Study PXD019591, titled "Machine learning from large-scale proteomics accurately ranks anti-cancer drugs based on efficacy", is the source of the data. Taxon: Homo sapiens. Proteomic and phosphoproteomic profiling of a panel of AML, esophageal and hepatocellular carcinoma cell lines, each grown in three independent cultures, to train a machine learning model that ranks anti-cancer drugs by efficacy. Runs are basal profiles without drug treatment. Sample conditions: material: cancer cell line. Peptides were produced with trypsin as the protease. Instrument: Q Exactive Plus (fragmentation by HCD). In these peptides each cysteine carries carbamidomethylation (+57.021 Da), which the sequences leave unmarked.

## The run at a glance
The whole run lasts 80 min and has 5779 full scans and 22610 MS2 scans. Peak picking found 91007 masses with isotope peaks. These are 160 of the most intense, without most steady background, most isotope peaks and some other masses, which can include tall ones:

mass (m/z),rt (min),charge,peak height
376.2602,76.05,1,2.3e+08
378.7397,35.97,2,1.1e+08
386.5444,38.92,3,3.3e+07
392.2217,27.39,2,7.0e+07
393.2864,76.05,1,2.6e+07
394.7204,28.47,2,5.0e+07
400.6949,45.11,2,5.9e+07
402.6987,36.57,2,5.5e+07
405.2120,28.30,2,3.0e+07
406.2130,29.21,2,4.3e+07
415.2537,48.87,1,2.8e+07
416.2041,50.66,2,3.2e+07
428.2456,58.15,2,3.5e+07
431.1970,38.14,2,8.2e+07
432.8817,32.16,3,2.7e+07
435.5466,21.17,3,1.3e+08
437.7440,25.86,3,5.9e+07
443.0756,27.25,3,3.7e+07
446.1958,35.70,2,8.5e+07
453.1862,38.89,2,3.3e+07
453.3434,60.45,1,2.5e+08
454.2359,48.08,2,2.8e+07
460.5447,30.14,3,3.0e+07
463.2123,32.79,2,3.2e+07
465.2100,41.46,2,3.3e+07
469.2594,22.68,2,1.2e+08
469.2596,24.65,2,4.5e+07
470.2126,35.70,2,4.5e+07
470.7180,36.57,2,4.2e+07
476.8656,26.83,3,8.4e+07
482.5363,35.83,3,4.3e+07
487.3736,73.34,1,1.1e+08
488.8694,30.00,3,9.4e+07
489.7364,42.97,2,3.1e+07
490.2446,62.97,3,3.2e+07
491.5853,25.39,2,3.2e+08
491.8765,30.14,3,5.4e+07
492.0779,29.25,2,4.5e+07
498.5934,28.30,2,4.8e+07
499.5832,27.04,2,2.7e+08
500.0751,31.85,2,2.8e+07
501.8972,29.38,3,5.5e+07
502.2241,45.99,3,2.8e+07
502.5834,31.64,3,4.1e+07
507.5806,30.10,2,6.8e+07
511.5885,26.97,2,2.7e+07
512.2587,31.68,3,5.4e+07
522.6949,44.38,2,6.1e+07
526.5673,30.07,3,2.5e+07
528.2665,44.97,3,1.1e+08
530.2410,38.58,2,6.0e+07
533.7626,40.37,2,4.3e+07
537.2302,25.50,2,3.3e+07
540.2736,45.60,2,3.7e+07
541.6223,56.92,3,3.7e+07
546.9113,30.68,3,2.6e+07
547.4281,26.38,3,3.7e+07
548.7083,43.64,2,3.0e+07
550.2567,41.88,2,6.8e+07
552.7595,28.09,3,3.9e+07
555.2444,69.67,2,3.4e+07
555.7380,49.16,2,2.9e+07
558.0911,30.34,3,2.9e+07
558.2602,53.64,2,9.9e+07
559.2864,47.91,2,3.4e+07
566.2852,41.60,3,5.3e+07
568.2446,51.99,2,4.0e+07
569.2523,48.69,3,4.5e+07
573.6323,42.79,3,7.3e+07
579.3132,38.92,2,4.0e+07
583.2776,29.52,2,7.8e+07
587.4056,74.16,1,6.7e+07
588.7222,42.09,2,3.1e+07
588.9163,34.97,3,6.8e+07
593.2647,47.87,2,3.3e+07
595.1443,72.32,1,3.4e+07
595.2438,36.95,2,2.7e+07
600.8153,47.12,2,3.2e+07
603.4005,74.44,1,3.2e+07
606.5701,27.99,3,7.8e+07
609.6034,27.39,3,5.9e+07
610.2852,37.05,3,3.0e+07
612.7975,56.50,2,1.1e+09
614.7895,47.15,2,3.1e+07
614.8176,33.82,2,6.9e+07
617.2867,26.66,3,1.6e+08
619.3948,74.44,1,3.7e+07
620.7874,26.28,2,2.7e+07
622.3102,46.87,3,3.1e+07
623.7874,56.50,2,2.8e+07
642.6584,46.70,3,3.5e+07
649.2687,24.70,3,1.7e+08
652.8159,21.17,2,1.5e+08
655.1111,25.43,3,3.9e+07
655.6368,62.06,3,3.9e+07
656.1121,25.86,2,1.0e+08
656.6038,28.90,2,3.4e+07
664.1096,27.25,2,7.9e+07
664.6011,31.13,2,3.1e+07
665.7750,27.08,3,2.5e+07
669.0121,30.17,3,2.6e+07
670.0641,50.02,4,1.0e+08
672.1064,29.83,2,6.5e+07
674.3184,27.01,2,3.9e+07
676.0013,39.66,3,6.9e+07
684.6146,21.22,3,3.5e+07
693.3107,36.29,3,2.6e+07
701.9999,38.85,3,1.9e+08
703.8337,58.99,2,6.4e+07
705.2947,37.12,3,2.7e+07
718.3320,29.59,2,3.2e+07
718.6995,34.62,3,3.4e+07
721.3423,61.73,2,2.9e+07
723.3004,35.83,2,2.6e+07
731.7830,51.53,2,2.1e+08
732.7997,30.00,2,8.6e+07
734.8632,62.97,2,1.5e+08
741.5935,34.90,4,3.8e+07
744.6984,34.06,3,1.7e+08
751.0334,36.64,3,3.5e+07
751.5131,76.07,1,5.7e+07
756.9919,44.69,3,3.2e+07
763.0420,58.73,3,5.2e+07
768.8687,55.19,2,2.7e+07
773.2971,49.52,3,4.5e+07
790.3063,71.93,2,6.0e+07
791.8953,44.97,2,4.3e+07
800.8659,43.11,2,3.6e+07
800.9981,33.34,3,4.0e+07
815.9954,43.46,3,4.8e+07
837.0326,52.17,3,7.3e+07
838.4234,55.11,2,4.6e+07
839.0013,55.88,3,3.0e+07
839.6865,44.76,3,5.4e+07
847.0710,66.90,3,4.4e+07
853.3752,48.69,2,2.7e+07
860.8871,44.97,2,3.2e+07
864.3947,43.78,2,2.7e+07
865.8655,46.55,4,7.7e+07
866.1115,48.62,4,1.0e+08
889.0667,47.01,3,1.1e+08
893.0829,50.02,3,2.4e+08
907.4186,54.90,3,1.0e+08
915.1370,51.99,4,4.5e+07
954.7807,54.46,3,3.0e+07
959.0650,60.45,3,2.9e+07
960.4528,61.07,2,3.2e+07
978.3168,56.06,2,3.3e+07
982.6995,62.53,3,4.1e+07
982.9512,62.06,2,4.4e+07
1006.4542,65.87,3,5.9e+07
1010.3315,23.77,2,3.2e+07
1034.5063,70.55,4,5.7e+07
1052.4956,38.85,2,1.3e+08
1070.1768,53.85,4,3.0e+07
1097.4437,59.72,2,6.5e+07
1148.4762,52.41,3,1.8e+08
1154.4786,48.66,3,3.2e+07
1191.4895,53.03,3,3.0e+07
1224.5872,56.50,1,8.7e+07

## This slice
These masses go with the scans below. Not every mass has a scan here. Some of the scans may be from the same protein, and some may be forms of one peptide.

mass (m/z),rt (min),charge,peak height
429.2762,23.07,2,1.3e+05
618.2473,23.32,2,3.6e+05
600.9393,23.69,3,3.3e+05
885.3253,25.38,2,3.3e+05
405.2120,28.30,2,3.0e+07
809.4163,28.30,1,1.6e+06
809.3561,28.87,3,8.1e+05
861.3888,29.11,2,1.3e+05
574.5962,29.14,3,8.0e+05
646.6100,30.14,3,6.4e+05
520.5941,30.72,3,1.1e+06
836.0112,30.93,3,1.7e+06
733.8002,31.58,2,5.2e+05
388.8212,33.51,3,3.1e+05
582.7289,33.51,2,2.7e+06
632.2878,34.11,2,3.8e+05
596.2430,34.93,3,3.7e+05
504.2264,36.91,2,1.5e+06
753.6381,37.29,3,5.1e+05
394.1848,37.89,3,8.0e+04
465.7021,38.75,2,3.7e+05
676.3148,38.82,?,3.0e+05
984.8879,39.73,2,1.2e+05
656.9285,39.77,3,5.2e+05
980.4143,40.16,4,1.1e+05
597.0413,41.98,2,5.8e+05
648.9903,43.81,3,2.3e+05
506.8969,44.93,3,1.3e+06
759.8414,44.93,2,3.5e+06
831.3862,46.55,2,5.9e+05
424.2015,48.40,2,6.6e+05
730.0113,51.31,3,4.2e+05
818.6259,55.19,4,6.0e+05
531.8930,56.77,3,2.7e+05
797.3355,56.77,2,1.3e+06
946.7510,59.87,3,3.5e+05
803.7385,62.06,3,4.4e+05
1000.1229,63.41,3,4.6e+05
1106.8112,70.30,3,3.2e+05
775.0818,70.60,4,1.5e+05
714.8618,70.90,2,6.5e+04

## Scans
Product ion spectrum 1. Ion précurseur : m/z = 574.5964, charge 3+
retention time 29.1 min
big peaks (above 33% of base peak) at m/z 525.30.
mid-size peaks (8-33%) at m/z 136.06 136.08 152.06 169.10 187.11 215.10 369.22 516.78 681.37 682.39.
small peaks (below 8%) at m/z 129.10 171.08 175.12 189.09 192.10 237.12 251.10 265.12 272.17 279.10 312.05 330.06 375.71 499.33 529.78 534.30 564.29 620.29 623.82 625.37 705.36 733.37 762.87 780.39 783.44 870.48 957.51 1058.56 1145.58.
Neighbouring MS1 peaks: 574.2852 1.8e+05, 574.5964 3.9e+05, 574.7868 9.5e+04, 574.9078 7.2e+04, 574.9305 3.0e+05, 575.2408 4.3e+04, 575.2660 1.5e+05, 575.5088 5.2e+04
Peptide call: VDYTSTSSTGGS(+79.97)PVRK, probability 0.99
Source protein: E3 ubiquitin-protein ligase RBBP6 (RBBP6, Q7Z6E9)
What each peak is:
129.10,y1-H2O
136.08,immonium Y
187.11,a2
215.10,b2
499.33,y4
529.78,y11-H3PO4^2+
623.82,y13-H3PO4^2+
625.37,y6-H3PO4
682.39,y7-H3PO4
705.36,y6-H2O
762.87,y15-H3PO4^2+
780.39,y7
783.44,y8-H3PO4
870.48,y9-H3PO4
957.51,y10-H3PO4
1058.56,y11-H3PO4
1145.58,y12-H3PO4

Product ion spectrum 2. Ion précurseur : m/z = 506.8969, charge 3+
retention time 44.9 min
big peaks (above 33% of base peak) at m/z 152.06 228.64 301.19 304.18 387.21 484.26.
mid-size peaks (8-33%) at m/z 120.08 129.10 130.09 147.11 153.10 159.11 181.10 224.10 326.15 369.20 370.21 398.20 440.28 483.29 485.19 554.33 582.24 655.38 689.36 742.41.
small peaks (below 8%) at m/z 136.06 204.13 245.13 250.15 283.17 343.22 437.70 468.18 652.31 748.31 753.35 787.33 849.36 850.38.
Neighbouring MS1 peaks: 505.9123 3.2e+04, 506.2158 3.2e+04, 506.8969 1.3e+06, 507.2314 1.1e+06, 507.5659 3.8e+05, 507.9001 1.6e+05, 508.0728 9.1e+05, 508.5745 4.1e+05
Peptide call: RFT(+79.97)PPSTALS(+79.97)PGK, probability 0.99
Source protein: Runt-related transcription factor 1 (RUNX1, Q01196)
What each peak is:
120.08,immonium F
129.10,y1-H2O
130.09,y1-NH3
147.11,y1
204.13,y2
283.17,y3-H2O
301.19,y3
304.18,b2
370.21,y4-H3PO4
387.21,b3-H3PO4
468.18,y4
483.29,y5-H3PO4
484.26,b4-H3PO4
485.19,b3
554.33,y6-H3PO4
582.24,b4
652.31,y6
655.38,y7-H3PO4
742.41,y8-H3PO4
748.31,b6-H2O
753.35,y7
849.36,b7-H2O

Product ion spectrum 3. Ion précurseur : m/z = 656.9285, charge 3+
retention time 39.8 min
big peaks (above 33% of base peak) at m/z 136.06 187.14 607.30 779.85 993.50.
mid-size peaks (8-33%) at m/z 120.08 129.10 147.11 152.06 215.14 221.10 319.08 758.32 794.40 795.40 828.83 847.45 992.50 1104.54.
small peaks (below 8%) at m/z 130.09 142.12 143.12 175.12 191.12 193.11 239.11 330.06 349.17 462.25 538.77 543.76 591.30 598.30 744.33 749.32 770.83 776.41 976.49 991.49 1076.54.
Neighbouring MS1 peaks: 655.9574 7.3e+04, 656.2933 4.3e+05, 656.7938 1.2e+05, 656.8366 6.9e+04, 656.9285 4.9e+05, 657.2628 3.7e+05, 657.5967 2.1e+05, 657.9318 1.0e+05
Peptide call: TIAS(+79.97)DS(+79.97)EEEAGKELSDK, probability 0.98
Source protein: Protein IWS1 homolog (IWS1, Q96ST2)
What each peak is:
129.10,y1-H2O
130.09,y1-NH3
147.11,y1
187.14,a2
215.14,b2
349.17,y3
462.25,y4
591.30,y5
776.41,y7
828.83,y15-H3PO4^2+
847.45,y8
976.49,y9

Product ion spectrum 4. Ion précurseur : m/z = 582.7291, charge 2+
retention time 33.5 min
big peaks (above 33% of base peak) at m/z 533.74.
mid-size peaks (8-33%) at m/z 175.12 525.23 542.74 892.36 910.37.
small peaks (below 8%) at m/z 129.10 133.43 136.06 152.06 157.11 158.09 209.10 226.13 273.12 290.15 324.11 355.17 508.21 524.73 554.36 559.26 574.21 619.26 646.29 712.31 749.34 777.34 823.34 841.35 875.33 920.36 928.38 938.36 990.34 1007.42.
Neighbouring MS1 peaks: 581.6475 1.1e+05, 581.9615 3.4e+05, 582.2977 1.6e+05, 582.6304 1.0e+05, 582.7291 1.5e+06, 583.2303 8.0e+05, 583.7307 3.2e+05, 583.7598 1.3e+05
Peptide call: RS(+79.97)EGFSMDR, probability 0.99
Source protein: Hepatoma-derived growth factor-related protein 2 (HDGFL2, Q7Z4V5)
What each peak is:
157.11,y1-H2O
158.09,y1-NH3
175.12,y1
226.13,b2-H3PO4
273.12,y2-NH3
290.15,y2
324.11,b2
355.17,b3-H3PO4
508.21,y4
533.74,parent-H3PO4^2+
559.26,b5-H3PO4
574.21,parent-NH3^2+
646.29,b6-H3PO4
712.31,y6
777.34,b7-H3PO4
823.34,y7-H2O
841.35,y7
892.36,b8-H3PO4
910.37,y8-H3PO4
990.34,b8

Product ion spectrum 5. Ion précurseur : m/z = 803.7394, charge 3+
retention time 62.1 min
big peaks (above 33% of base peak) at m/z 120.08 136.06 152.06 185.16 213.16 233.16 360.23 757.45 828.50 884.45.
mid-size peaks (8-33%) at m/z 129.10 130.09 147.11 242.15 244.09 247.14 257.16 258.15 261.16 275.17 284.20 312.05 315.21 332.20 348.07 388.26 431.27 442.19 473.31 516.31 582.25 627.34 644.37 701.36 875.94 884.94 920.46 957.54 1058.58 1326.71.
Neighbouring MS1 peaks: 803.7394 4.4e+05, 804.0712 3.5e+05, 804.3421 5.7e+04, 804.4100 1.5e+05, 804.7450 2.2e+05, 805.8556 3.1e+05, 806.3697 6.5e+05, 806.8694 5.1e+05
Peptide call: IVFIAPTDQGT(+79.97)QTEALQQLQK, probability 0.85; IVFIAPT(+79.97)DQGTQTEALQQLQK, probability 0.15
Too few site-determining ions to place the modification firmly.
Source protein: 55 kDa erythrocyte membrane protein (MPP1, Q00013)
What each peak is for the first candidate:
120.08,immonium F
129.10,y1-H2O
130.09,y1-NH3
147.11,y1
185.16,a2
213.16,b2
233.16,int FI-CO
242.15,int LQ
244.09,int DQ
247.14,int VF
257.16,y2-H2O
258.15,y2-NH3
261.16,int FI
275.17,y2
332.20,int FIA
360.23,b3
388.26,y3
431.27,int VFIA
442.19,int PTDQ
473.31,b4
627.34,y5-NH3
644.37,y5
757.45,y6
828.50,y7
884.45,y16-H3PO4^2+
957.54,y8
1058.58,y9
1326.71,y12-H3PO4

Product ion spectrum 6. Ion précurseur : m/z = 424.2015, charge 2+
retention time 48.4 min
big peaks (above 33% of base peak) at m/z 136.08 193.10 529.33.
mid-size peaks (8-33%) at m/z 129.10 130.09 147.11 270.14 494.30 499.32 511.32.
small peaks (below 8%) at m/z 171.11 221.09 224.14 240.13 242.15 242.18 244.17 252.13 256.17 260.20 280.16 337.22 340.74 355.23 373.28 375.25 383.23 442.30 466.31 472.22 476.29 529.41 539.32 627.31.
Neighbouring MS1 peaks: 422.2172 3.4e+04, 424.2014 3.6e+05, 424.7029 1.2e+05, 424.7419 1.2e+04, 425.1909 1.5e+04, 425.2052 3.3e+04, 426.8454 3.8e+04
Peptide call: GYS(+79.97)SLLK, probability 0.60; GYSS(+79.97)LLK, probability 0.40
Too few site-determining ions to place the modification firmly.
Source protein: Probable ATP-dependent RNA helicase DDX5 (DDX5, P17844)
What each peak is for the first candidate:
129.10,y1-H2O
130.09,y1-NH3
136.08,immonium Y
147.11,y1
193.10,a2
221.09,b2
242.18,y2-H2O
260.20,y2
373.28,y3
442.30,y4-H2O
529.33,y5-H3PO4
627.31,y5

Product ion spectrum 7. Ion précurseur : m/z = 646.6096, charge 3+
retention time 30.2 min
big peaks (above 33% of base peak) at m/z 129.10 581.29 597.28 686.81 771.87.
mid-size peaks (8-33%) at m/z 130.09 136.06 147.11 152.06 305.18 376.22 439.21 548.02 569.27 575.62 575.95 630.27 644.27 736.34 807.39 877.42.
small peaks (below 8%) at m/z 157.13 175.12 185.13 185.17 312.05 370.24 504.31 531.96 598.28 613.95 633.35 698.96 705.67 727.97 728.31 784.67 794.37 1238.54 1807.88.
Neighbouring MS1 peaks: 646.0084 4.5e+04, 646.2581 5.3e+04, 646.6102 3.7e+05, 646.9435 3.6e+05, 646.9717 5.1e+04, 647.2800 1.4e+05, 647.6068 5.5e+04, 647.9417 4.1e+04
Peptide call: KAAVLS(+79.97)DS(+79.97)EDEEKASAK, probability 0.90
Source protein: Protein IWS1 homolog (IWS1, Q96ST2)
What each peak is:
129.10,y1-H2O
130.09,y1-NH3
147.11,y1
305.18,y3
370.24,b4
376.22,y4
439.21,y8^2+
504.31,y5
613.95,parent-H3PO4^3+
633.35,y6
877.42,y8

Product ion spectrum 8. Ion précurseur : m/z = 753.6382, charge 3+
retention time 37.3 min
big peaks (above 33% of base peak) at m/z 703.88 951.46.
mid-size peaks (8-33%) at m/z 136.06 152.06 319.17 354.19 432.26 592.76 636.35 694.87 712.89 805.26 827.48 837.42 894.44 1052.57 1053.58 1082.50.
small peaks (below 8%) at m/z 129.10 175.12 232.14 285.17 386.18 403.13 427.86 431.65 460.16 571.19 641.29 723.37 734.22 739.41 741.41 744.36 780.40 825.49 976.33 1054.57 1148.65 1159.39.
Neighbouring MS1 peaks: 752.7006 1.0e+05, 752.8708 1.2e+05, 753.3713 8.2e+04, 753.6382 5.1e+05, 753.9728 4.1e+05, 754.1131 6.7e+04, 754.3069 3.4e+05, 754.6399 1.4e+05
Peptide call: HS(+79.97)SGGGGGGAGGGGGSMGGGGSGFISGR, probability 0.55; HSS(+79.97)GGGGGGAGGGGGSMGGGGSGFISGR, probability 0.45
Too few site-determining ions to place the modification firmly.
Source protein: Protein AF-17 (MLLT6, P55198)
What each peak is for the first candidate:
175.12,y1
232.14,y2
319.17,y3
403.13,b10^2+
431.65,b11^2+
432.26,y4
460.16,b12^2+
636.35,y6
723.37,y7
734.22,b9
780.40,y8
805.26,b10
837.42,y9
894.44,y10
951.46,y11
976.33,b13
1082.50,y12
1159.39,b16-H2O

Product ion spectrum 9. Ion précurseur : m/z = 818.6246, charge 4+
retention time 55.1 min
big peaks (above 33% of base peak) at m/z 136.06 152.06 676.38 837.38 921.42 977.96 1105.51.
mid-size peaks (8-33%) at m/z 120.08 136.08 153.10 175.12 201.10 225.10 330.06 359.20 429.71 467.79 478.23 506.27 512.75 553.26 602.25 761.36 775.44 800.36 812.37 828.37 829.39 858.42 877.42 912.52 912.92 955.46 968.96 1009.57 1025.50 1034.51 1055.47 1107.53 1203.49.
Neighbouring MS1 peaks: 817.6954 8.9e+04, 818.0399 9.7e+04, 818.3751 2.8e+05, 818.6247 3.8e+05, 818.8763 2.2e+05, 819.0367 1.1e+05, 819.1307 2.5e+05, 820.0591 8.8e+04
Peptide call: ENDEDDVHQRPLPQPALLPMSS(+79.97)NTFPSR isolated at M+1, probability 0.35; ENDEDDVHQRPLPQPALLPMS(+79.97)SNTFPSR isolated at M+1, probability 0.30; ENDEDDVHQRPLPQPALLPMSSNT(+79.97)FPSR isolated at M+1, probability 0.20
Too few site-determining ions to place the modification firmly.
Source protein: Lymphocyte cytosolic protein 2 (LCP2, Q13094)
What each peak is for the first candidate:
120.08,immonium F
175.12,y1
359.20,y3
506.27,y4
553.26,y10-H3PO4^2+
602.25,y10^2+
828.37,b14-H2O^2+
837.38,b14^2+
877.42,y8-H3PO4
912.92,b16-NH3^2+
921.42,b16^2+
968.96,b17-H2O^2+
977.96,b17^2+
1025.50,b18-H2O^2+
1034.51,b18^2+
1105.51,y10-H3PO4
1203.49,y10

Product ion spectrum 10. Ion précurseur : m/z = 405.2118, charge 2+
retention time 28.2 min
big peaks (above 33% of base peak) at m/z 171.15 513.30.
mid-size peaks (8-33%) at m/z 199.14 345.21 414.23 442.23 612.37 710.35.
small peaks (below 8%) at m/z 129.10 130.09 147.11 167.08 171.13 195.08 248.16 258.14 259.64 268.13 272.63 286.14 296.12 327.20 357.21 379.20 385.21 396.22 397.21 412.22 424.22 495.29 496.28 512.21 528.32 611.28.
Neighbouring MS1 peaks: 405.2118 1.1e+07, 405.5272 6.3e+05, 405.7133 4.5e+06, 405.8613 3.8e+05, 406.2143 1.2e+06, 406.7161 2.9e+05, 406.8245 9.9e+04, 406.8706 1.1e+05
Peptide call: VVVS(+79.97)PTK, probability 0.99
Source protein: Nucleolin (NCL, P19338)
What each peak is:
129.10,y1-H2O
130.09,y1-NH3
147.11,y1
171.15,a2
199.14,b2
248.16,y2
327.20,y3-H2O
345.21,y3
414.23,y4-H3PO4
512.21,y4
513.30,y5-H3PO4
611.28,y5
612.37,y6-H3PO4
710.35,y6

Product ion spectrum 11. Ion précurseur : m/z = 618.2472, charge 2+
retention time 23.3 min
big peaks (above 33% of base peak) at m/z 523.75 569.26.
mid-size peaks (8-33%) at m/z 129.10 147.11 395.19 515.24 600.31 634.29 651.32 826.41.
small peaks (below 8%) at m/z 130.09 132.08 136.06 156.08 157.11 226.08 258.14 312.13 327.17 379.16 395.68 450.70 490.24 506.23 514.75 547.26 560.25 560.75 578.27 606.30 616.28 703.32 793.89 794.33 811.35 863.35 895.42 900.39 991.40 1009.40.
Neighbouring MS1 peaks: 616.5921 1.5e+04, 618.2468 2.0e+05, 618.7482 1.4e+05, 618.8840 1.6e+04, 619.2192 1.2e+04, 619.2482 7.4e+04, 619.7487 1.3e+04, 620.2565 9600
Peptide call: RGFEGSCS(+79.97)QK, probability 0.98
Source protein: 17S U2 SnRNP complex component HTATSF1 (HTATSF1, O43719)
What each peak is:
129.10,y1-H2O
130.09,y1-NH3
147.11,y1
258.14,y2-NH3
490.24,b4
547.26,b5
569.26,parent-H3PO4^2+
606.30,a6
616.28,b6-H2O
634.29,b6
794.33,b7
863.35,b8-H3PO4
991.40,b9-H3PO4

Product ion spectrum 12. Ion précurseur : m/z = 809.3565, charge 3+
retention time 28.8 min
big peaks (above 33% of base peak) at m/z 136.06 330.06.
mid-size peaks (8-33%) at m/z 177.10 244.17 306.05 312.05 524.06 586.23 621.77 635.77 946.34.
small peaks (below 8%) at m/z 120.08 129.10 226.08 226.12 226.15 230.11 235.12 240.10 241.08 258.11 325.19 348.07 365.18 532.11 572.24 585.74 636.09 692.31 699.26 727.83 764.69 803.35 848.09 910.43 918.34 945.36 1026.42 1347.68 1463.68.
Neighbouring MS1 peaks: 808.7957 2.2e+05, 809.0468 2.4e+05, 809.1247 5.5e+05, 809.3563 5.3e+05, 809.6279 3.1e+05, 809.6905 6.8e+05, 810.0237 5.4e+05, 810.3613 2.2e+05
Peptide call: QESCSPHHPQVLAQQGSGSS(+79.97)PK, probability 0.60; QESCSPHHPQVLAQQGSGS(+79.97)SPK, probability 0.15; QESCSPHHPQVLAQQGS(+79.97)GSSPK, probability 0.15
Too few site-determining ions to place the modification firmly.
Source protein: Zinc finger protein 687 (ZNF687, Q8N1G0)
What each peak is for the first candidate:
129.10,y1-H2O
226.15,y2-H2O
230.11,a2
240.10,b2-H2O
241.08,b2-NH3
244.17,y2
258.11,b2
325.19,int PQV
365.18,y8-H3PO4^2+
585.74,b10-H2O^2+
586.23,b10-NH3^2+
635.77,b11-NH3^2+
692.31,b12-NH3^2+
699.26,y7
727.83,b13-NH3^2+
803.35,parent-H2O^3+
945.36,b8-H2O
946.34,b8-NH3
1026.42,y10
1463.68,y14

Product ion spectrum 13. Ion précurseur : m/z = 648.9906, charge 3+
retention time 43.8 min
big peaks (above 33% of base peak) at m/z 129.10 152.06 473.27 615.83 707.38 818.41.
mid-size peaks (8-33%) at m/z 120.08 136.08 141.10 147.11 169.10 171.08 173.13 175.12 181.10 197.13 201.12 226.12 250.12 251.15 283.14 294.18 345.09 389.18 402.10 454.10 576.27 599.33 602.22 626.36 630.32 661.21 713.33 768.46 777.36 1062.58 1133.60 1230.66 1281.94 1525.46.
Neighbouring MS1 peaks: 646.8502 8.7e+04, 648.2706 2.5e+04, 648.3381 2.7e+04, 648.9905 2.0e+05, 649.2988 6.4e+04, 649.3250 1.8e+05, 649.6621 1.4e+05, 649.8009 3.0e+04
Peptide call: ISTY(+79.97)GLPAGGIQPHPQTK, probability 0.65; IST(+79.97)YGLPAGGIQPHPQTK, probability 0.25; another sequence or form, probability 0.10
Too few site-determining ions to place the modification firmly.
Source protein: CD2-associated protein (CD2AP, Q9Y5K6)
What each peak is for the first candidate:
129.10,y1-H2O
136.08,immonium Y
141.10,int PA-CO
147.11,y1
169.10,int PA
173.13,a2
201.12,b2
226.12,int QP
283.14,int PAGG
345.09,int TY(+79.97)
402.10,int TY(+79.97)G
473.27,y4
602.22,b5
615.83,y12^2+
707.38,y6
818.41,y7-NH3
1062.58,y10
1133.60,y11
1230.66,y12

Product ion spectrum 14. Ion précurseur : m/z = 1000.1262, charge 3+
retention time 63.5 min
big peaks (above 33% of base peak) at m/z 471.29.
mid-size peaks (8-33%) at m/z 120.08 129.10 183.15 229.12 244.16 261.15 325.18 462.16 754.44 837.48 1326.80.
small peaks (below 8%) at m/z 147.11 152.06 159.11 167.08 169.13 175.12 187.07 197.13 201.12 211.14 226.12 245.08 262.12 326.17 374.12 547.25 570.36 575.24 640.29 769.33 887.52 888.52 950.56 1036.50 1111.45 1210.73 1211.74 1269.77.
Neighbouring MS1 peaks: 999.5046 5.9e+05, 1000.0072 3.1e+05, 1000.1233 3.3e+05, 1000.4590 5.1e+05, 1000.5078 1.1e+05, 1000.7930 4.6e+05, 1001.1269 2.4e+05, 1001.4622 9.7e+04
Peptide call: VEFDEEFSGAPVEGAGEEALT(+79.97)PSVPINK, probability 0.90
Source protein: DNA topoisomerase 2-beta (TOP2B, Q02880)
What each peak is:
120.08,immonium F
129.10,y1-H2O
147.11,y1
169.13,int PV-CO
183.15,int PI-CO
187.07,int EG
197.13,int PV
201.12,a2
211.14,int PI
226.12,int GAP
229.12,b2
245.08,int DE
261.15,y2
325.18,int PIN
326.17,int PVE
374.12,int DEE
471.29,y4
570.36,y5
754.44,y7
837.48,y8-H3PO4
950.56,y9-H3PO4
1111.45,b10

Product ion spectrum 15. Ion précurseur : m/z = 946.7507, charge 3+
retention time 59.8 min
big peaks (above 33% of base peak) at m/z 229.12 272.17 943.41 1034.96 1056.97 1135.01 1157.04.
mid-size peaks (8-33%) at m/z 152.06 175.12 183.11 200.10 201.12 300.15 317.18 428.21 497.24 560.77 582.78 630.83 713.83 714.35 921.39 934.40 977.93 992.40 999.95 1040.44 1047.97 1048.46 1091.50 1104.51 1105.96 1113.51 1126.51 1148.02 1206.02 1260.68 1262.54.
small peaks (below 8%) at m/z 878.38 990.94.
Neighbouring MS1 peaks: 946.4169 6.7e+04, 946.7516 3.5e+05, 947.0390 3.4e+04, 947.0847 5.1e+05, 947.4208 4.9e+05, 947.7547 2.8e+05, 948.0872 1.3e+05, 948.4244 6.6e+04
Peptide call: LDAQSLNLSQEDFDRYMSGQTS(+79.97)PR, probability 0.75; LDAQSLNLSQEDFDRYMS(+79.97)GQTSPR, probability 0.15; LDAQSLNLSQEDFDRYMSGQT(+79.97)SPR, probability 0.05
Too few site-determining ions to place the modification firmly.
Source protein: Rab5 GDP/GTP exchange factor (RABGEF1, Q9UJ41)
What each peak is for the first candidate:
175.12,y1
200.10,int AQ
201.12,a2
229.12,b2
272.17,y2
300.15,b3
428.21,b4
497.24,b5-H2O
582.78,y10-H3PO4^2+
713.83,y12-H3PO4^2+
714.35,y7-H3PO4
943.41,y16-H3PO4^2+
992.40,y16^2+
999.95,y17-H3PO4^2+
1048.46,b18-H2O^2+
1056.97,y18-H3PO4^2+
1105.96,y18^2+
1113.51,y19-H3PO4^2+
1157.04,y20-H3PO4^2+
1206.02,y20^2+
1262.54,y10

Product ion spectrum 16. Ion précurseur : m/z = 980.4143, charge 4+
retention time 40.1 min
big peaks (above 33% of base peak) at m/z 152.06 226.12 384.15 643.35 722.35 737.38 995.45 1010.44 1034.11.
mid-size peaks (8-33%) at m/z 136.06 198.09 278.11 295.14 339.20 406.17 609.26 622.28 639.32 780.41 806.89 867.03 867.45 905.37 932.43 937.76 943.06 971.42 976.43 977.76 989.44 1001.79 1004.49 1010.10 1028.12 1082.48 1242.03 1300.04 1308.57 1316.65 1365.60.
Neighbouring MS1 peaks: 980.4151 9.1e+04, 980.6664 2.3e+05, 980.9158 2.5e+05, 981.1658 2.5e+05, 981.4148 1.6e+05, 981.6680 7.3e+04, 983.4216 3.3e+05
Peptide call: ADQS(+79.97)PQIATTLDDCQQSDHSS(+79.97)PVSSVHSHPGQSVR, probability 0.55; ADQS(+79.97)PQIATTLDDCQQS(+79.97)DHSSPVSSVHSHPGQSVR, probability 0.15; ADQS(+79.97)PQIATTLDDCQQSDHS(+79.97)SPVSSVHSHPGQSVR, probability 0.15; another sequence or form, probability 0.15
Too few site-determining ions to place the modification firmly.
Source protein: Histone acetyltransferase KAT6B (KAT6B, Q8WYB5)
What each peak is for the first candidate:
226.12,int PQ
339.20,int PQI
384.15,b4-H3PO4
609.26,b6-H3PO4
622.28,y17^3+
639.32,y12^2+
643.35,y6
722.35,b7-H3PO4
737.38,y14^2+
780.41,y7
867.45,y8
976.43,y26^3+
1004.49,y9
1010.10,y27^3+
1242.03,y22^2+

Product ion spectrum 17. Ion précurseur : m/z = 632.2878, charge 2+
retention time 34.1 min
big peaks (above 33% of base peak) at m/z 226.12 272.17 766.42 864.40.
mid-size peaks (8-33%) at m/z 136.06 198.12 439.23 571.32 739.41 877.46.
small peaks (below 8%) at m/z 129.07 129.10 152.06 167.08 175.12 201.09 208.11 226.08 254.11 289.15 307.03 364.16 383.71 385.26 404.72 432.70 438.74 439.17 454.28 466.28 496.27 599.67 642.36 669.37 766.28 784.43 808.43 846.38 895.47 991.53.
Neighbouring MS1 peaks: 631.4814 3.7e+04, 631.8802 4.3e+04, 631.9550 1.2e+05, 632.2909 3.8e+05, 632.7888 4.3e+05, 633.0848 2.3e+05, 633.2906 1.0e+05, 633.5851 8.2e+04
Peptide call: SSPQPGSALS(+79.97)PR, probability 0.99
Source protein: AT-rich interactive domain-containing protein 1A (ARID1A, O14497)
What each peak is:
175.12,y1
198.12,int PQ-CO
226.12,int PQ
254.11,b3-H2O
272.17,y2
383.71,y8-H3PO4^2+
432.70,y8^2+
439.17,y3
454.28,y4-H3PO4
496.27,y10-H3PO4^2+
669.37,y7-H3PO4
766.42,y8-H3PO4
846.38,y8-H2O
864.40,y8
991.53,y10-H3PO4

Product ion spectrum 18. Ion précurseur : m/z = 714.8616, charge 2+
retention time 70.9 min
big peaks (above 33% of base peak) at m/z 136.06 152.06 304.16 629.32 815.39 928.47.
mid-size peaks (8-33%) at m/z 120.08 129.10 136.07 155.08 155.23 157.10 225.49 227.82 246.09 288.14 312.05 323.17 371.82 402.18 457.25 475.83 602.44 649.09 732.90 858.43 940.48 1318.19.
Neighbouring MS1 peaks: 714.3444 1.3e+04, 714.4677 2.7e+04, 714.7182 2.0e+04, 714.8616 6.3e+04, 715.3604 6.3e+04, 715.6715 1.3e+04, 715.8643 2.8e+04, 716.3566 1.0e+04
Peptide call: (+43.01)-IMNVIGEPIDER, probability 0.85; another sequence or form, probability 0.15
Source protein: ATP synthase F(1) complex subunit beta, mitochondrial (ATP5F1B, P06576)
What each peak is:
129.10,a1
157.10,b1
246.09,int MN
288.14,b2
304.16,y2
402.18,b3
629.32,y5
815.39,y7
928.47,y8

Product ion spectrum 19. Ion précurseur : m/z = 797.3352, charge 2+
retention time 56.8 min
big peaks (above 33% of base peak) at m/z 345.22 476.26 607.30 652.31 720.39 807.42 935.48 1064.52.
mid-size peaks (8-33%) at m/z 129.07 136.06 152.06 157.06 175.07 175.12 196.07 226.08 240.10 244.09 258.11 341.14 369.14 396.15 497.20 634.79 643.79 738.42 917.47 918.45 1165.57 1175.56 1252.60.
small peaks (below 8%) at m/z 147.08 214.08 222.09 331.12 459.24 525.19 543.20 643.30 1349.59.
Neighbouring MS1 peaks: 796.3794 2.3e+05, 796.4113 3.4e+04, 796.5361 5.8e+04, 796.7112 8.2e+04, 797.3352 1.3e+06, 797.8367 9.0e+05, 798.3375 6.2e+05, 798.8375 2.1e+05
Peptide call: SSS(+79.97)STEQSLMMGLR, probability 0.85; SS(+79.97)SSTEQSLMMGLR, probability 0.10
Too few site-determining ions to place the modification firmly.
Source protein: Zinc finger protein 687 (ZNF687, Q8N1G0)
What each peak is for the first candidate:
147.08,a2
157.06,b2-H2O
175.07,b2
175.12,y1
240.10,int EQ-H2O
244.09,b3-H3PO4
258.11,int EQ
331.12,b4-H3PO4
345.22,y3
459.24,y4-NH3
476.26,y4
607.30,y5
720.39,y6
807.42,y7
917.47,y8-H2O
918.45,y8-NH3
935.48,y8
1064.52,y9
1165.57,y10
1252.60,y11

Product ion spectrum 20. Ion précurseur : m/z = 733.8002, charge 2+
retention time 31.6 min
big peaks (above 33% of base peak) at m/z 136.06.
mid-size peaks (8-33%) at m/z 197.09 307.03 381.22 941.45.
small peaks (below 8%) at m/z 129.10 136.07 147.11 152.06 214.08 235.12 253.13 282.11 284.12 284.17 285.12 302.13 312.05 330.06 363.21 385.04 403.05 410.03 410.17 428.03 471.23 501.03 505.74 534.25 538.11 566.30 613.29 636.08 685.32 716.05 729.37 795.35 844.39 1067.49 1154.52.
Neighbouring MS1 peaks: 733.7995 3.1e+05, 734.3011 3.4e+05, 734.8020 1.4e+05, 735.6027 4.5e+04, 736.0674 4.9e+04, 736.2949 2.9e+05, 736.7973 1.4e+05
Peptide call: (+42.01)-TASGS(+79.97)PDYGQPHK, probability 0.99
Source protein: Friend leukemia integration 1 transcription factor (FLI1, Q01543)
What each peak is:
129.10,y1-H2O
147.11,y1
197.09,b2-H2O
284.12,b3-H2O
284.17,y2
302.13,b3
363.21,y3-H2O
381.22,y3
471.23,y8^2+
505.74,y9-H3PO4^2+
534.25,y10-H3PO4^2+
566.30,y5
613.29,y12-H3PO4^2+
729.37,y6
844.39,y7
941.45,y8
1067.49,y10-H3PO4
1154.52,y11-H3PO4

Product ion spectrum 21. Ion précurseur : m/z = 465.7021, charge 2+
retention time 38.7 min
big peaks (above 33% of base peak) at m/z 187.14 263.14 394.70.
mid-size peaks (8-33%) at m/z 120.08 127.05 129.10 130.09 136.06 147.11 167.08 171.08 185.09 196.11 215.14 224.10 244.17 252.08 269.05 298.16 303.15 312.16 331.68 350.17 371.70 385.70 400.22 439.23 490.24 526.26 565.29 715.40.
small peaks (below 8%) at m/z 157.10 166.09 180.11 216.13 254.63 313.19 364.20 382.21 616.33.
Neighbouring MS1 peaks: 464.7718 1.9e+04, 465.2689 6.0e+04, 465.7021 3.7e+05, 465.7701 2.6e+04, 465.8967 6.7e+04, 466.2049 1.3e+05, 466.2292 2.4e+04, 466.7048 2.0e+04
Peptide call: TS(+79.97)PSKSPF, probability 0.85; T(+79.97)SPSKSPF, probability 0.10
Too few site-determining ions to place the modification firmly.
Source protein: AT-rich interactive domain-containing protein 1A (ARID1A, O14497)
What each peak is for the first candidate:
120.08,immonium F
166.09,y1
171.08,b2-H3PO4
263.14,y2
269.05,b2
313.19,int PSK
331.68,y6^2+
350.17,y3
400.22,int PSKS
565.29,y5

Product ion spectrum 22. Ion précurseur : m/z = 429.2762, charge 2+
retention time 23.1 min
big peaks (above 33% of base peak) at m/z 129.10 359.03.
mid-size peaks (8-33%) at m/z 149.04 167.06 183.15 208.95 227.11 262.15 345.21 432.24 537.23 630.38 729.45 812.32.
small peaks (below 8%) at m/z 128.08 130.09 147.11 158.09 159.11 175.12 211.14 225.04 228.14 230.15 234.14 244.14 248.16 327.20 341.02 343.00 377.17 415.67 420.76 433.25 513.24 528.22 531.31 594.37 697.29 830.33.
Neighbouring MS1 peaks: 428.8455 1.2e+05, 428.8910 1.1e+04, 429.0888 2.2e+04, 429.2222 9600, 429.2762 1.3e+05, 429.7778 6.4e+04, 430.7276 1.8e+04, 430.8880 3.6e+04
Relative to scan 10, this peptide measures about 48.13 Da heavier. Shared peaks include scan 10's y1, y2 and y3.
Peptide call: KVVVSPTK, probability 0.99
Source protein: Nucleolin (NCL, P19338)
What each peak is:
129.10,y1-H2O
130.09,y1-NH3
147.11,y1
211.14,b2-NH3
230.15,y2-H2O
248.16,y2
327.20,y3-H2O
345.21,y3
420.76,parent-NH3^2+
432.24,y4
531.31,y5
630.38,y6
729.45,y7

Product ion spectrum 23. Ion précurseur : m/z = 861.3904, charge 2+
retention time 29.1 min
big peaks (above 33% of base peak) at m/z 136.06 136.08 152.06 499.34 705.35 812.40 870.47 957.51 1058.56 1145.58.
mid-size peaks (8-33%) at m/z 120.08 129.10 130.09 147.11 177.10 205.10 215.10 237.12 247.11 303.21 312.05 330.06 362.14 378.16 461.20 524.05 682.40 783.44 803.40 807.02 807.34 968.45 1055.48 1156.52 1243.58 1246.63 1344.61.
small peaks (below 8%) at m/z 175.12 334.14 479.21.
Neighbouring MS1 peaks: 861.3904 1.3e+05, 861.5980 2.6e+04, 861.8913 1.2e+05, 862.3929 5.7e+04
Peptide call: VDYTSTSSTGGS(+79.97)PVRK, probability 0.98
Source protein: E3 ubiquitin-protein ligase RBBP6 (RBBP6, Q7Z6E9)
What each peak is:
129.10,y1-H2O
130.09,y1-NH3
136.08,immonium Y
147.11,y1
215.10,b2
303.21,y2
378.16,b3
461.20,b4-H2O
479.21,b4
499.34,y4
682.40,y7-H3PO4
705.35,y6-H2O
783.44,y8-H3PO4
812.40,parent-H3PO4^2+
870.47,y9-H3PO4
957.51,y10-H3PO4
968.45,y9
1055.48,y10
1058.56,y11-H3PO4
1145.58,y12-H3PO4
1156.52,y11
1243.58,y12
1246.63,y13-H3PO4
1344.61,y13

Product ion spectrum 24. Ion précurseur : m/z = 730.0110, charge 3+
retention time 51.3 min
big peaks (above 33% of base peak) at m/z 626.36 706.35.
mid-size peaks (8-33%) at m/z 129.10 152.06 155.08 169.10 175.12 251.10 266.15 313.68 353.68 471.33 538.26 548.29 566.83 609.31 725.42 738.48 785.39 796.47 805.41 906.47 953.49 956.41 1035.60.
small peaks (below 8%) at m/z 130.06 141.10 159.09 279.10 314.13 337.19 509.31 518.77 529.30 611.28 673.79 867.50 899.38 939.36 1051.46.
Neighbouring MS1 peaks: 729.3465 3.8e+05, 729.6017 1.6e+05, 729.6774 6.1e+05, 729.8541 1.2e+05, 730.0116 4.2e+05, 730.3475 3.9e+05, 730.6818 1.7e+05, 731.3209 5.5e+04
Peptide call: AASGGS(+79.97)GSENVGPPAAAVPGPLSR isolated at M+2, probability 0.30; AAS(+79.97)GGSGSENVGPPAAAVPGPLSR isolated at M+2, probability 0.30; AASGGSGS(+79.97)ENVGPPAAAVPGPLSR isolated at M+2, probability 0.30
Too few site-determining ions to place the modification firmly.
Source protein: Isoform 2 of Serine/threonine-protein kinase TAO2 (TAOK2, Q9UL54-2)
What each peak is for the first candidate:
175.12,y1
266.15,int PPA
313.68,y6^2+
337.19,int PPAA
529.30,y5
566.83,y12^2+
626.36,y6
725.42,y7
796.47,y8
867.50,y9
899.38,b11-H3PO4
956.41,b12-H3PO4
1035.60,y11

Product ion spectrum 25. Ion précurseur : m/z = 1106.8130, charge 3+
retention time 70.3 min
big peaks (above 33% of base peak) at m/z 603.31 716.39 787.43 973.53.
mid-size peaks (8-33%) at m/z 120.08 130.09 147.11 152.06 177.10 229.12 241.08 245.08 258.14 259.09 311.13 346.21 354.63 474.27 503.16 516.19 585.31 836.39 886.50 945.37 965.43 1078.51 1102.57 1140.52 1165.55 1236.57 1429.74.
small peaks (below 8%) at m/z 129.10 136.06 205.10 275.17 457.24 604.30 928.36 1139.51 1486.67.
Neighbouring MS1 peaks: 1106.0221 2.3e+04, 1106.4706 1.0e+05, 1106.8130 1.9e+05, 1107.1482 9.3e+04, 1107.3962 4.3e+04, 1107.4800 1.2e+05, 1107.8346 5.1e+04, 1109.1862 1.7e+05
Peptide call: GSNS(+79.97)GMDSNIDLTIVEDEEEESVALEQAQK isolated at M+1, probability 0.45; GS(+79.97)NSGMDSNIDLTIVEDEEEESVALEQAQK isolated at M+1, probability 0.35; GSNSGMDS(+79.97)NIDLTIVEDEEEESVALEQAQK isolated at M+1, probability 0.10
Too few site-determining ions to place the modification firmly.
Source protein: Caveolae-associated protein 2 (CAVIN2, O95810)
What each peak is for the first candidate:
129.10,y1-H2O
130.09,y1-NH3
147.11,y1
229.12,int ID
241.08,int EE-H2O
245.08,int ED
258.14,y2-NH3
259.09,int EE
275.17,y2
346.21,y3
457.24,y4-NH3
474.27,y4
516.19,b6-H3PO4
603.31,y5
716.39,y6
787.43,y7
886.50,y8
945.37,b10-H3PO4
973.53,y9
1102.57,y10
1486.67,b15-H3PO4

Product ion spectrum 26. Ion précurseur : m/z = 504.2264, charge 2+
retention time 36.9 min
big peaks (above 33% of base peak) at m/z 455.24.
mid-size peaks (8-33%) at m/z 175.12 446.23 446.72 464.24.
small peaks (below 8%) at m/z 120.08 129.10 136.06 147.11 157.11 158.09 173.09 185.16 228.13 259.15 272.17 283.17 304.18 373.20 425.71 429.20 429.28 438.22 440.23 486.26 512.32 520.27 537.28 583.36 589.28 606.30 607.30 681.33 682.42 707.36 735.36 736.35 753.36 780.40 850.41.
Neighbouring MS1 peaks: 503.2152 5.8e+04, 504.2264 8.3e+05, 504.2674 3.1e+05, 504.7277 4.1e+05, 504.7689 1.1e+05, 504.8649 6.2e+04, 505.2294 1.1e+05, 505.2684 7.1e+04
Peptide call: RFS(+79.97)FSQR, probability 0.95
Source protein: Unconventional myosin-XVIIIa (MYO18A, Q92614)
What each peak is:
120.08,immonium F
157.11,y1-H2O
158.09,y1-NH3
175.12,y1
304.18,b2
373.20,b3-H3PO4
455.24,parent-H3PO4^2+
520.27,b4-H3PO4
537.28,y4
606.30,y5-H3PO4
607.30,b5-H3PO4
735.36,b6-H3PO4
753.36,y6-H3PO4

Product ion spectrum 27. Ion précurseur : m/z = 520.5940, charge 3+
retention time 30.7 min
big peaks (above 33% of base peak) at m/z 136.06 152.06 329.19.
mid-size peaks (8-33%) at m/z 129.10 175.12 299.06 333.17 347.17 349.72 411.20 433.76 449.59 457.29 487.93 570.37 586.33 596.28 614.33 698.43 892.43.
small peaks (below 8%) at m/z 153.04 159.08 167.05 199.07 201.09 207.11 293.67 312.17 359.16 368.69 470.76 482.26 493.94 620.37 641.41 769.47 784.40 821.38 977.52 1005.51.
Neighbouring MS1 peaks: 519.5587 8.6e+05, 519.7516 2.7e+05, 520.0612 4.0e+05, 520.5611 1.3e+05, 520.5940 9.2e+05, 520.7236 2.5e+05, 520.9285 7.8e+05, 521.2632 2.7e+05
Peptide call: DSRPAS(+79.97)PAGALKPGR, probability 0.95
Source protein: Tetratricopeptide repeat protein 9A (TTC9, Q92623)
What each peak is:
175.12,y1
312.17,y3-NH3
329.19,y3
347.17,b7-H3PO4^2+
349.72,y7^2+
359.16,b3
411.20,b9-H3PO4^2+
433.76,y9^2+
457.29,y4
487.93,parent-H3PO4^3+
570.37,y5
596.28,b6-H3PO4
641.41,y6
698.43,y7
769.47,y8
821.38,b9-H3PO4
892.43,b10-H3PO4
1005.51,b11-H3PO4

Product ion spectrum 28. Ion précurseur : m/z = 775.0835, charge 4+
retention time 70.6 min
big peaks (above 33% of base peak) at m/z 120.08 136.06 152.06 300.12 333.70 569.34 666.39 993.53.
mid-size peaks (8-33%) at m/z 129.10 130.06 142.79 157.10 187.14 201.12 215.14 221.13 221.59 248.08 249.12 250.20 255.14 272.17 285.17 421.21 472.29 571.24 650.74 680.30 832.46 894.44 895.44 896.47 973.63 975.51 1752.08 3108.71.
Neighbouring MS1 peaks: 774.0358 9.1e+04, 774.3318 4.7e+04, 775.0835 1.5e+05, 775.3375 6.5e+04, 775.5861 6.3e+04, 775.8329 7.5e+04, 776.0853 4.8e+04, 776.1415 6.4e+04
Peptide call: KTS(+79.97)FDQDS(+79.97)DVDIFPSDFPTEPPSLPR, probability 0.35; KT(+79.97)S(+79.97)FDQDSDVDIFPSDFPTEPPSLPR, probability 0.25; KT(+79.97)SFDQDS(+79.97)DVDIFPSDFPTEPPSLPR, probability 0.20; another sequence or form, probability 0.20
Too few site-determining ions to place the modification firmly.
Source protein: DNA topoisomerase 2-beta (TOP2B, Q02880), if the peptide is right
What each peak is for the first candidate:
120.08,immonium F
201.12,int SL
255.14,y2-NH3
272.17,y2
285.17,y5^2+
300.12,int PSD
333.70,y6^2+
472.29,y4
569.34,y5
650.74,b11-H3PO4^2+
666.39,y6
896.47,y8
975.51,y9-H2O
993.53,y9

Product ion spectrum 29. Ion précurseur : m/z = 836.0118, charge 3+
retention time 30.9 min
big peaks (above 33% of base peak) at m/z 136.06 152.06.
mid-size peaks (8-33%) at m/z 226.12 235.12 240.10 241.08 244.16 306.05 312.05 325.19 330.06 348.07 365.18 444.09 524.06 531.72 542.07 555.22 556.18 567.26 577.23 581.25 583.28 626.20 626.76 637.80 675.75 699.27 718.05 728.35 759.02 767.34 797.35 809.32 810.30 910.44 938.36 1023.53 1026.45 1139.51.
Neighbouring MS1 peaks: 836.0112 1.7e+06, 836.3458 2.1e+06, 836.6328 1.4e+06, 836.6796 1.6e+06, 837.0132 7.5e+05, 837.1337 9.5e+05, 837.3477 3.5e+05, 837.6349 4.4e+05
Peptide call: QESCS(+79.97)PHHPQVLAQQGSGSS(+79.97)PK, probability 0.40; QESCS(+79.97)PHHPQVLAQQGSGS(+79.97)SPK, probability 0.10; QES(+79.97)CSPHHPQVLAQQGSGSS(+79.97)PK, probability 0.05; another sequence or form, probability 0.45
Too few site-determining ions to place the modification firmly.
Source protein: Zinc finger protein 687 (ZNF687, Q8N1G0), if the peptide is right
What each peak is for the first candidate:
240.10,b2-H2O
241.08,b2-NH3
244.16,y2
325.19,int PQV
365.18,y8-H3PO4^2+
555.22,y5
675.75,b11-NH3^2+
699.27,y7
809.32,y8-H2O
810.30,y8-NH3
938.36,y9-NH3
1139.51,y11

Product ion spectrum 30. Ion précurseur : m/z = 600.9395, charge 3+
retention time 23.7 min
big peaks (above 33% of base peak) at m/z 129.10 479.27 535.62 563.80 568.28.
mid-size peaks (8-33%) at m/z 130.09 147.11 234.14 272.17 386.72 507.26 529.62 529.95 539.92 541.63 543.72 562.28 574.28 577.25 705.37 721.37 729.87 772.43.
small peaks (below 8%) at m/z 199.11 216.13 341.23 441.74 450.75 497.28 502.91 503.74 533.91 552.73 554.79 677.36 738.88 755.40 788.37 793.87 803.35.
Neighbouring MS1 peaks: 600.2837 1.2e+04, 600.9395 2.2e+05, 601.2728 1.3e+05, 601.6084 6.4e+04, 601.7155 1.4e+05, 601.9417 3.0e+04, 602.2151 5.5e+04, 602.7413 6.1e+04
Peptide call: LARS(+79.97)S(+79.97)PEQPRPSTSK, probability 0.90
Source protein: Protein PML (PML, P29590)
What each peak is:
129.10,y1-H2O
130.09,y1-NH3
147.11,y1
216.13,y2-H2O
234.14,y2
341.23,b3
386.72,y7^2+
441.74,y8-H2O^2+
450.75,y8^2+
479.27,int QPRP
554.79,y10-H2O^2+
563.80,y10^2+
568.28,parent-H3PO4^3+
577.25,b5-H3PO4
705.37,int PEQPRP
755.40,y7-NH3
772.43,y7
803.35,b7-H3PO4

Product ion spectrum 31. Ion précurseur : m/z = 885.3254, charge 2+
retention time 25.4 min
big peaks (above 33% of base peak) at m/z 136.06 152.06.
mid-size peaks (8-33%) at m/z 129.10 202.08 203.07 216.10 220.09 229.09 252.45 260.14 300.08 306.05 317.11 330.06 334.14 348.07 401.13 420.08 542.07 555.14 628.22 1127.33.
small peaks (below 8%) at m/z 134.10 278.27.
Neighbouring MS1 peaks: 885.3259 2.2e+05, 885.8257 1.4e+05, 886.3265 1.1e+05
Peptide call: KMS(+79.97)GGSTM(+15.99)SSGGGNTNNS, probability 0.30; KMSGGS(+79.97)TM(+15.99)SSGGGNTNNS, probability 0.15; KMSGGSTM(+15.99)S(+79.97)SGGGNTNNS, probability 0.05; KMSGGSTM(+15.99)SS(+79.97)GGGNTNNS, probability 0.05; another sequence or form, probability 0.45
Too few site-determining ions to place the modification firmly.
Source protein: LIM domain-binding protein 1 (LDB1, Q86U70), if the peptide is right
What each peak is for the first candidate:
202.08,y2-H2O
203.07,y2-NH3
220.09,y2
260.14,b2
317.11,y3-NH3
334.14,y3
628.22,b6

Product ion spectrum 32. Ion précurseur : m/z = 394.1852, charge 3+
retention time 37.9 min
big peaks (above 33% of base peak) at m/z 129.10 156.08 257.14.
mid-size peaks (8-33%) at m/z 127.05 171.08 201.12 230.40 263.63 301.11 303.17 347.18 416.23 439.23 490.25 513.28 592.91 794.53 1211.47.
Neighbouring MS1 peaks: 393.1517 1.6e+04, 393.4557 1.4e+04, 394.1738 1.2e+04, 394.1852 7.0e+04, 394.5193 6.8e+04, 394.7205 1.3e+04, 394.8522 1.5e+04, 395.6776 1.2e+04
Peptide call: TS(+79.97)PSKSPFLH, probability 0.65; T(+79.97)SPSKSPFLH, probability 0.10; TSPSKS(+79.97)PFLH, probability 0.05; another sequence or form, probability 0.20
Too few site-determining ions to place the modification firmly.
Source protein: AT-rich interactive domain-containing protein 1A (ARID1A, O14497), if the peptide is right
What each peak is for the first candidate:
156.08,y1
171.08,b2-H3PO4
257.14,y4^2+
416.23,y3
513.28,y4

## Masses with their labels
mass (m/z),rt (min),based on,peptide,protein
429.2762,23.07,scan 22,KVVVSPTK,NCL
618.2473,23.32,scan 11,RGFEGSCS(+79.97)QK,HTATSF1
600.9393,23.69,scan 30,LARS(+79.97)S(+79.97)PEQPRPSTSK,PML
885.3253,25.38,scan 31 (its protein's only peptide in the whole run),KMS(+79.97)GGSTM(+15.99)SSGGGNTNNS (only a guess),"LDB1, if the peptide is right (rests on one peptide)"
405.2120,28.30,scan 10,VVVS(+79.97)PTK,NCL
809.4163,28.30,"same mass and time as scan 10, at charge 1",VVVS(+79.97)PTK,NCL
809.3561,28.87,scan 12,QESCSPHHPQVLAQQGSGSS(+79.97)PK (site uncertain),ZNF687
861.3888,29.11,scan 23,VDYTSTSSTGGS(+79.97)PVRK,RBBP6
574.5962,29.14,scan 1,VDYTSTSSTGGS(+79.97)PVRK,RBBP6
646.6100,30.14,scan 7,KAAVLS(+79.97)DS(+79.97)EDEEKASAK,IWS1
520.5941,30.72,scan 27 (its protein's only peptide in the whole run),DSRPAS(+79.97)PAGALKPGR,TTC9 (rests on one peptide)
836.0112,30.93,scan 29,QESCS(+79.97)PHHPQVLAQQGSGSS(+79.97)PK (only a guess),"ZNF687, if the peptide is right"
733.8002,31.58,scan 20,(+42.01)-TASGS(+79.97)PDYGQPHK,FLI1
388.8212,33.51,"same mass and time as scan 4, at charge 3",RS(+79.97)EGFSMDR,HDGFL2
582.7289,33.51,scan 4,RS(+79.97)EGFSMDR,HDGFL2
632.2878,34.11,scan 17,SSPQPGSALS(+79.97)PR,ARID1A
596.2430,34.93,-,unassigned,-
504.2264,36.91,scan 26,RFS(+79.97)FSQR,MYO18A
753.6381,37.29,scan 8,HS(+79.97)SGGGGGGAGGGGGSMGGGGSGFISGR (site uncertain),MLLT6
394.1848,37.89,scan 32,TS(+79.97)PSKSPFLH (uncertain),"ARID1A, if the peptide is right"
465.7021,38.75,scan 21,TS(+79.97)PSKSPF (site uncertain),ARID1A
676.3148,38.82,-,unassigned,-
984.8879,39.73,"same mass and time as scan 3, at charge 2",TIAS(+79.97)DS(+79.97)EEEAGKELSDK,IWS1
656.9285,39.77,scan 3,TIAS(+79.97)DS(+79.97)EEEAGKELSDK,IWS1
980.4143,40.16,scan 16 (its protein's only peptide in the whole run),ADQS(+79.97)PQIATTLDDCQQSDHSS(+79.97)PVSSVHSHPGQSVR (site uncertain),KAT6B (rests on one peptide)
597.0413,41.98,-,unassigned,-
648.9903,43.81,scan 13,ISTY(+79.97)GLPAGGIQPHPQTK (site uncertain),CD2AP
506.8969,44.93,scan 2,RFT(+79.97)PPSTALS(+79.97)PGK,RUNX1
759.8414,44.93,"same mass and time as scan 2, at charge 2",RFT(+79.97)PPSTALS(+79.97)PGK,RUNX1
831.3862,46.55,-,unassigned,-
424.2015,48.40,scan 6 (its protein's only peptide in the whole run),GYS(+79.97)SLLK (site uncertain),DDX5 (rests on one peptide)
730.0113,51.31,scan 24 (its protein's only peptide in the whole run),AASGGS(+79.97)GSENVGPPAAAVPGPLSR isolated at M+2 (site uncertain),TAOK2 (rests on one peptide)
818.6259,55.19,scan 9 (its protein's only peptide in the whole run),ENDEDDVHQRPLPQPALLPMSS(+79.97)NTFPSR isolated at M+1 (site uncertain),LCP2 (rests on one peptide)
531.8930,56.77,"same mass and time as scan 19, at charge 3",SSS(+79.97)STEQSLMMGLR (site uncertain),ZNF687
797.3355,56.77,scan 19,SSS(+79.97)STEQSLMMGLR (site uncertain),ZNF687
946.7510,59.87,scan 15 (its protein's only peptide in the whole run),LDAQSLNLSQEDFDRYMSGQTS(+79.97)PR (site uncertain),RABGEF1 (rests on one peptide)
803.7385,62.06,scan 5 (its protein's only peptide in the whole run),IVFIAPTDQGT(+79.97)QTEALQQLQK (site uncertain),MPP1 (rests on one peptide)
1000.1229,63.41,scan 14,VEFDEEFSGAPVEGAGEEALT(+79.97)PSVPINK,TOP2B
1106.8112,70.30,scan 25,GSNS(+79.97)GMDSNIDLTIVEDEEEESVALEQAQK isolated at M+1 (site uncertain),CAVIN2
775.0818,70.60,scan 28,KTS(+79.97)FDQDS(+79.97)DVDIFPSDFPTEPPSLPR (only a guess),"TOP2B, if the peptide is right"
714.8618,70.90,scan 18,(+43.01)-IMNVIGEPIDER,ATP5F1B

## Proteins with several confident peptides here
- Scans 3 and 7: 2 peptides of Protein IWS1 homolog (IWS1, Q96ST2). These scans cover residues 393-409 and 435-451 of its 819 residues.
- Scans 10 and 22: 2 peptides of Nucleolin (NCL, P19338). These scans cover residues 63-70 of its 710 residues.
- Scans 12 and 19: 2 peptides of Zinc finger protein 687 (ZNF687, Q8N1G0). These scans cover residues 223-244 and 1116-1129 of its 1237 residues. Scan 29 may belong here too.
- Scans 17 and 21: 2 peptides of AT-rich interactive domain-containing protein 1A (ARID1A, O14497). These scans cover residues 763-774 and 1599-1606 of its 2285 residues. Scan 32 may belong here too.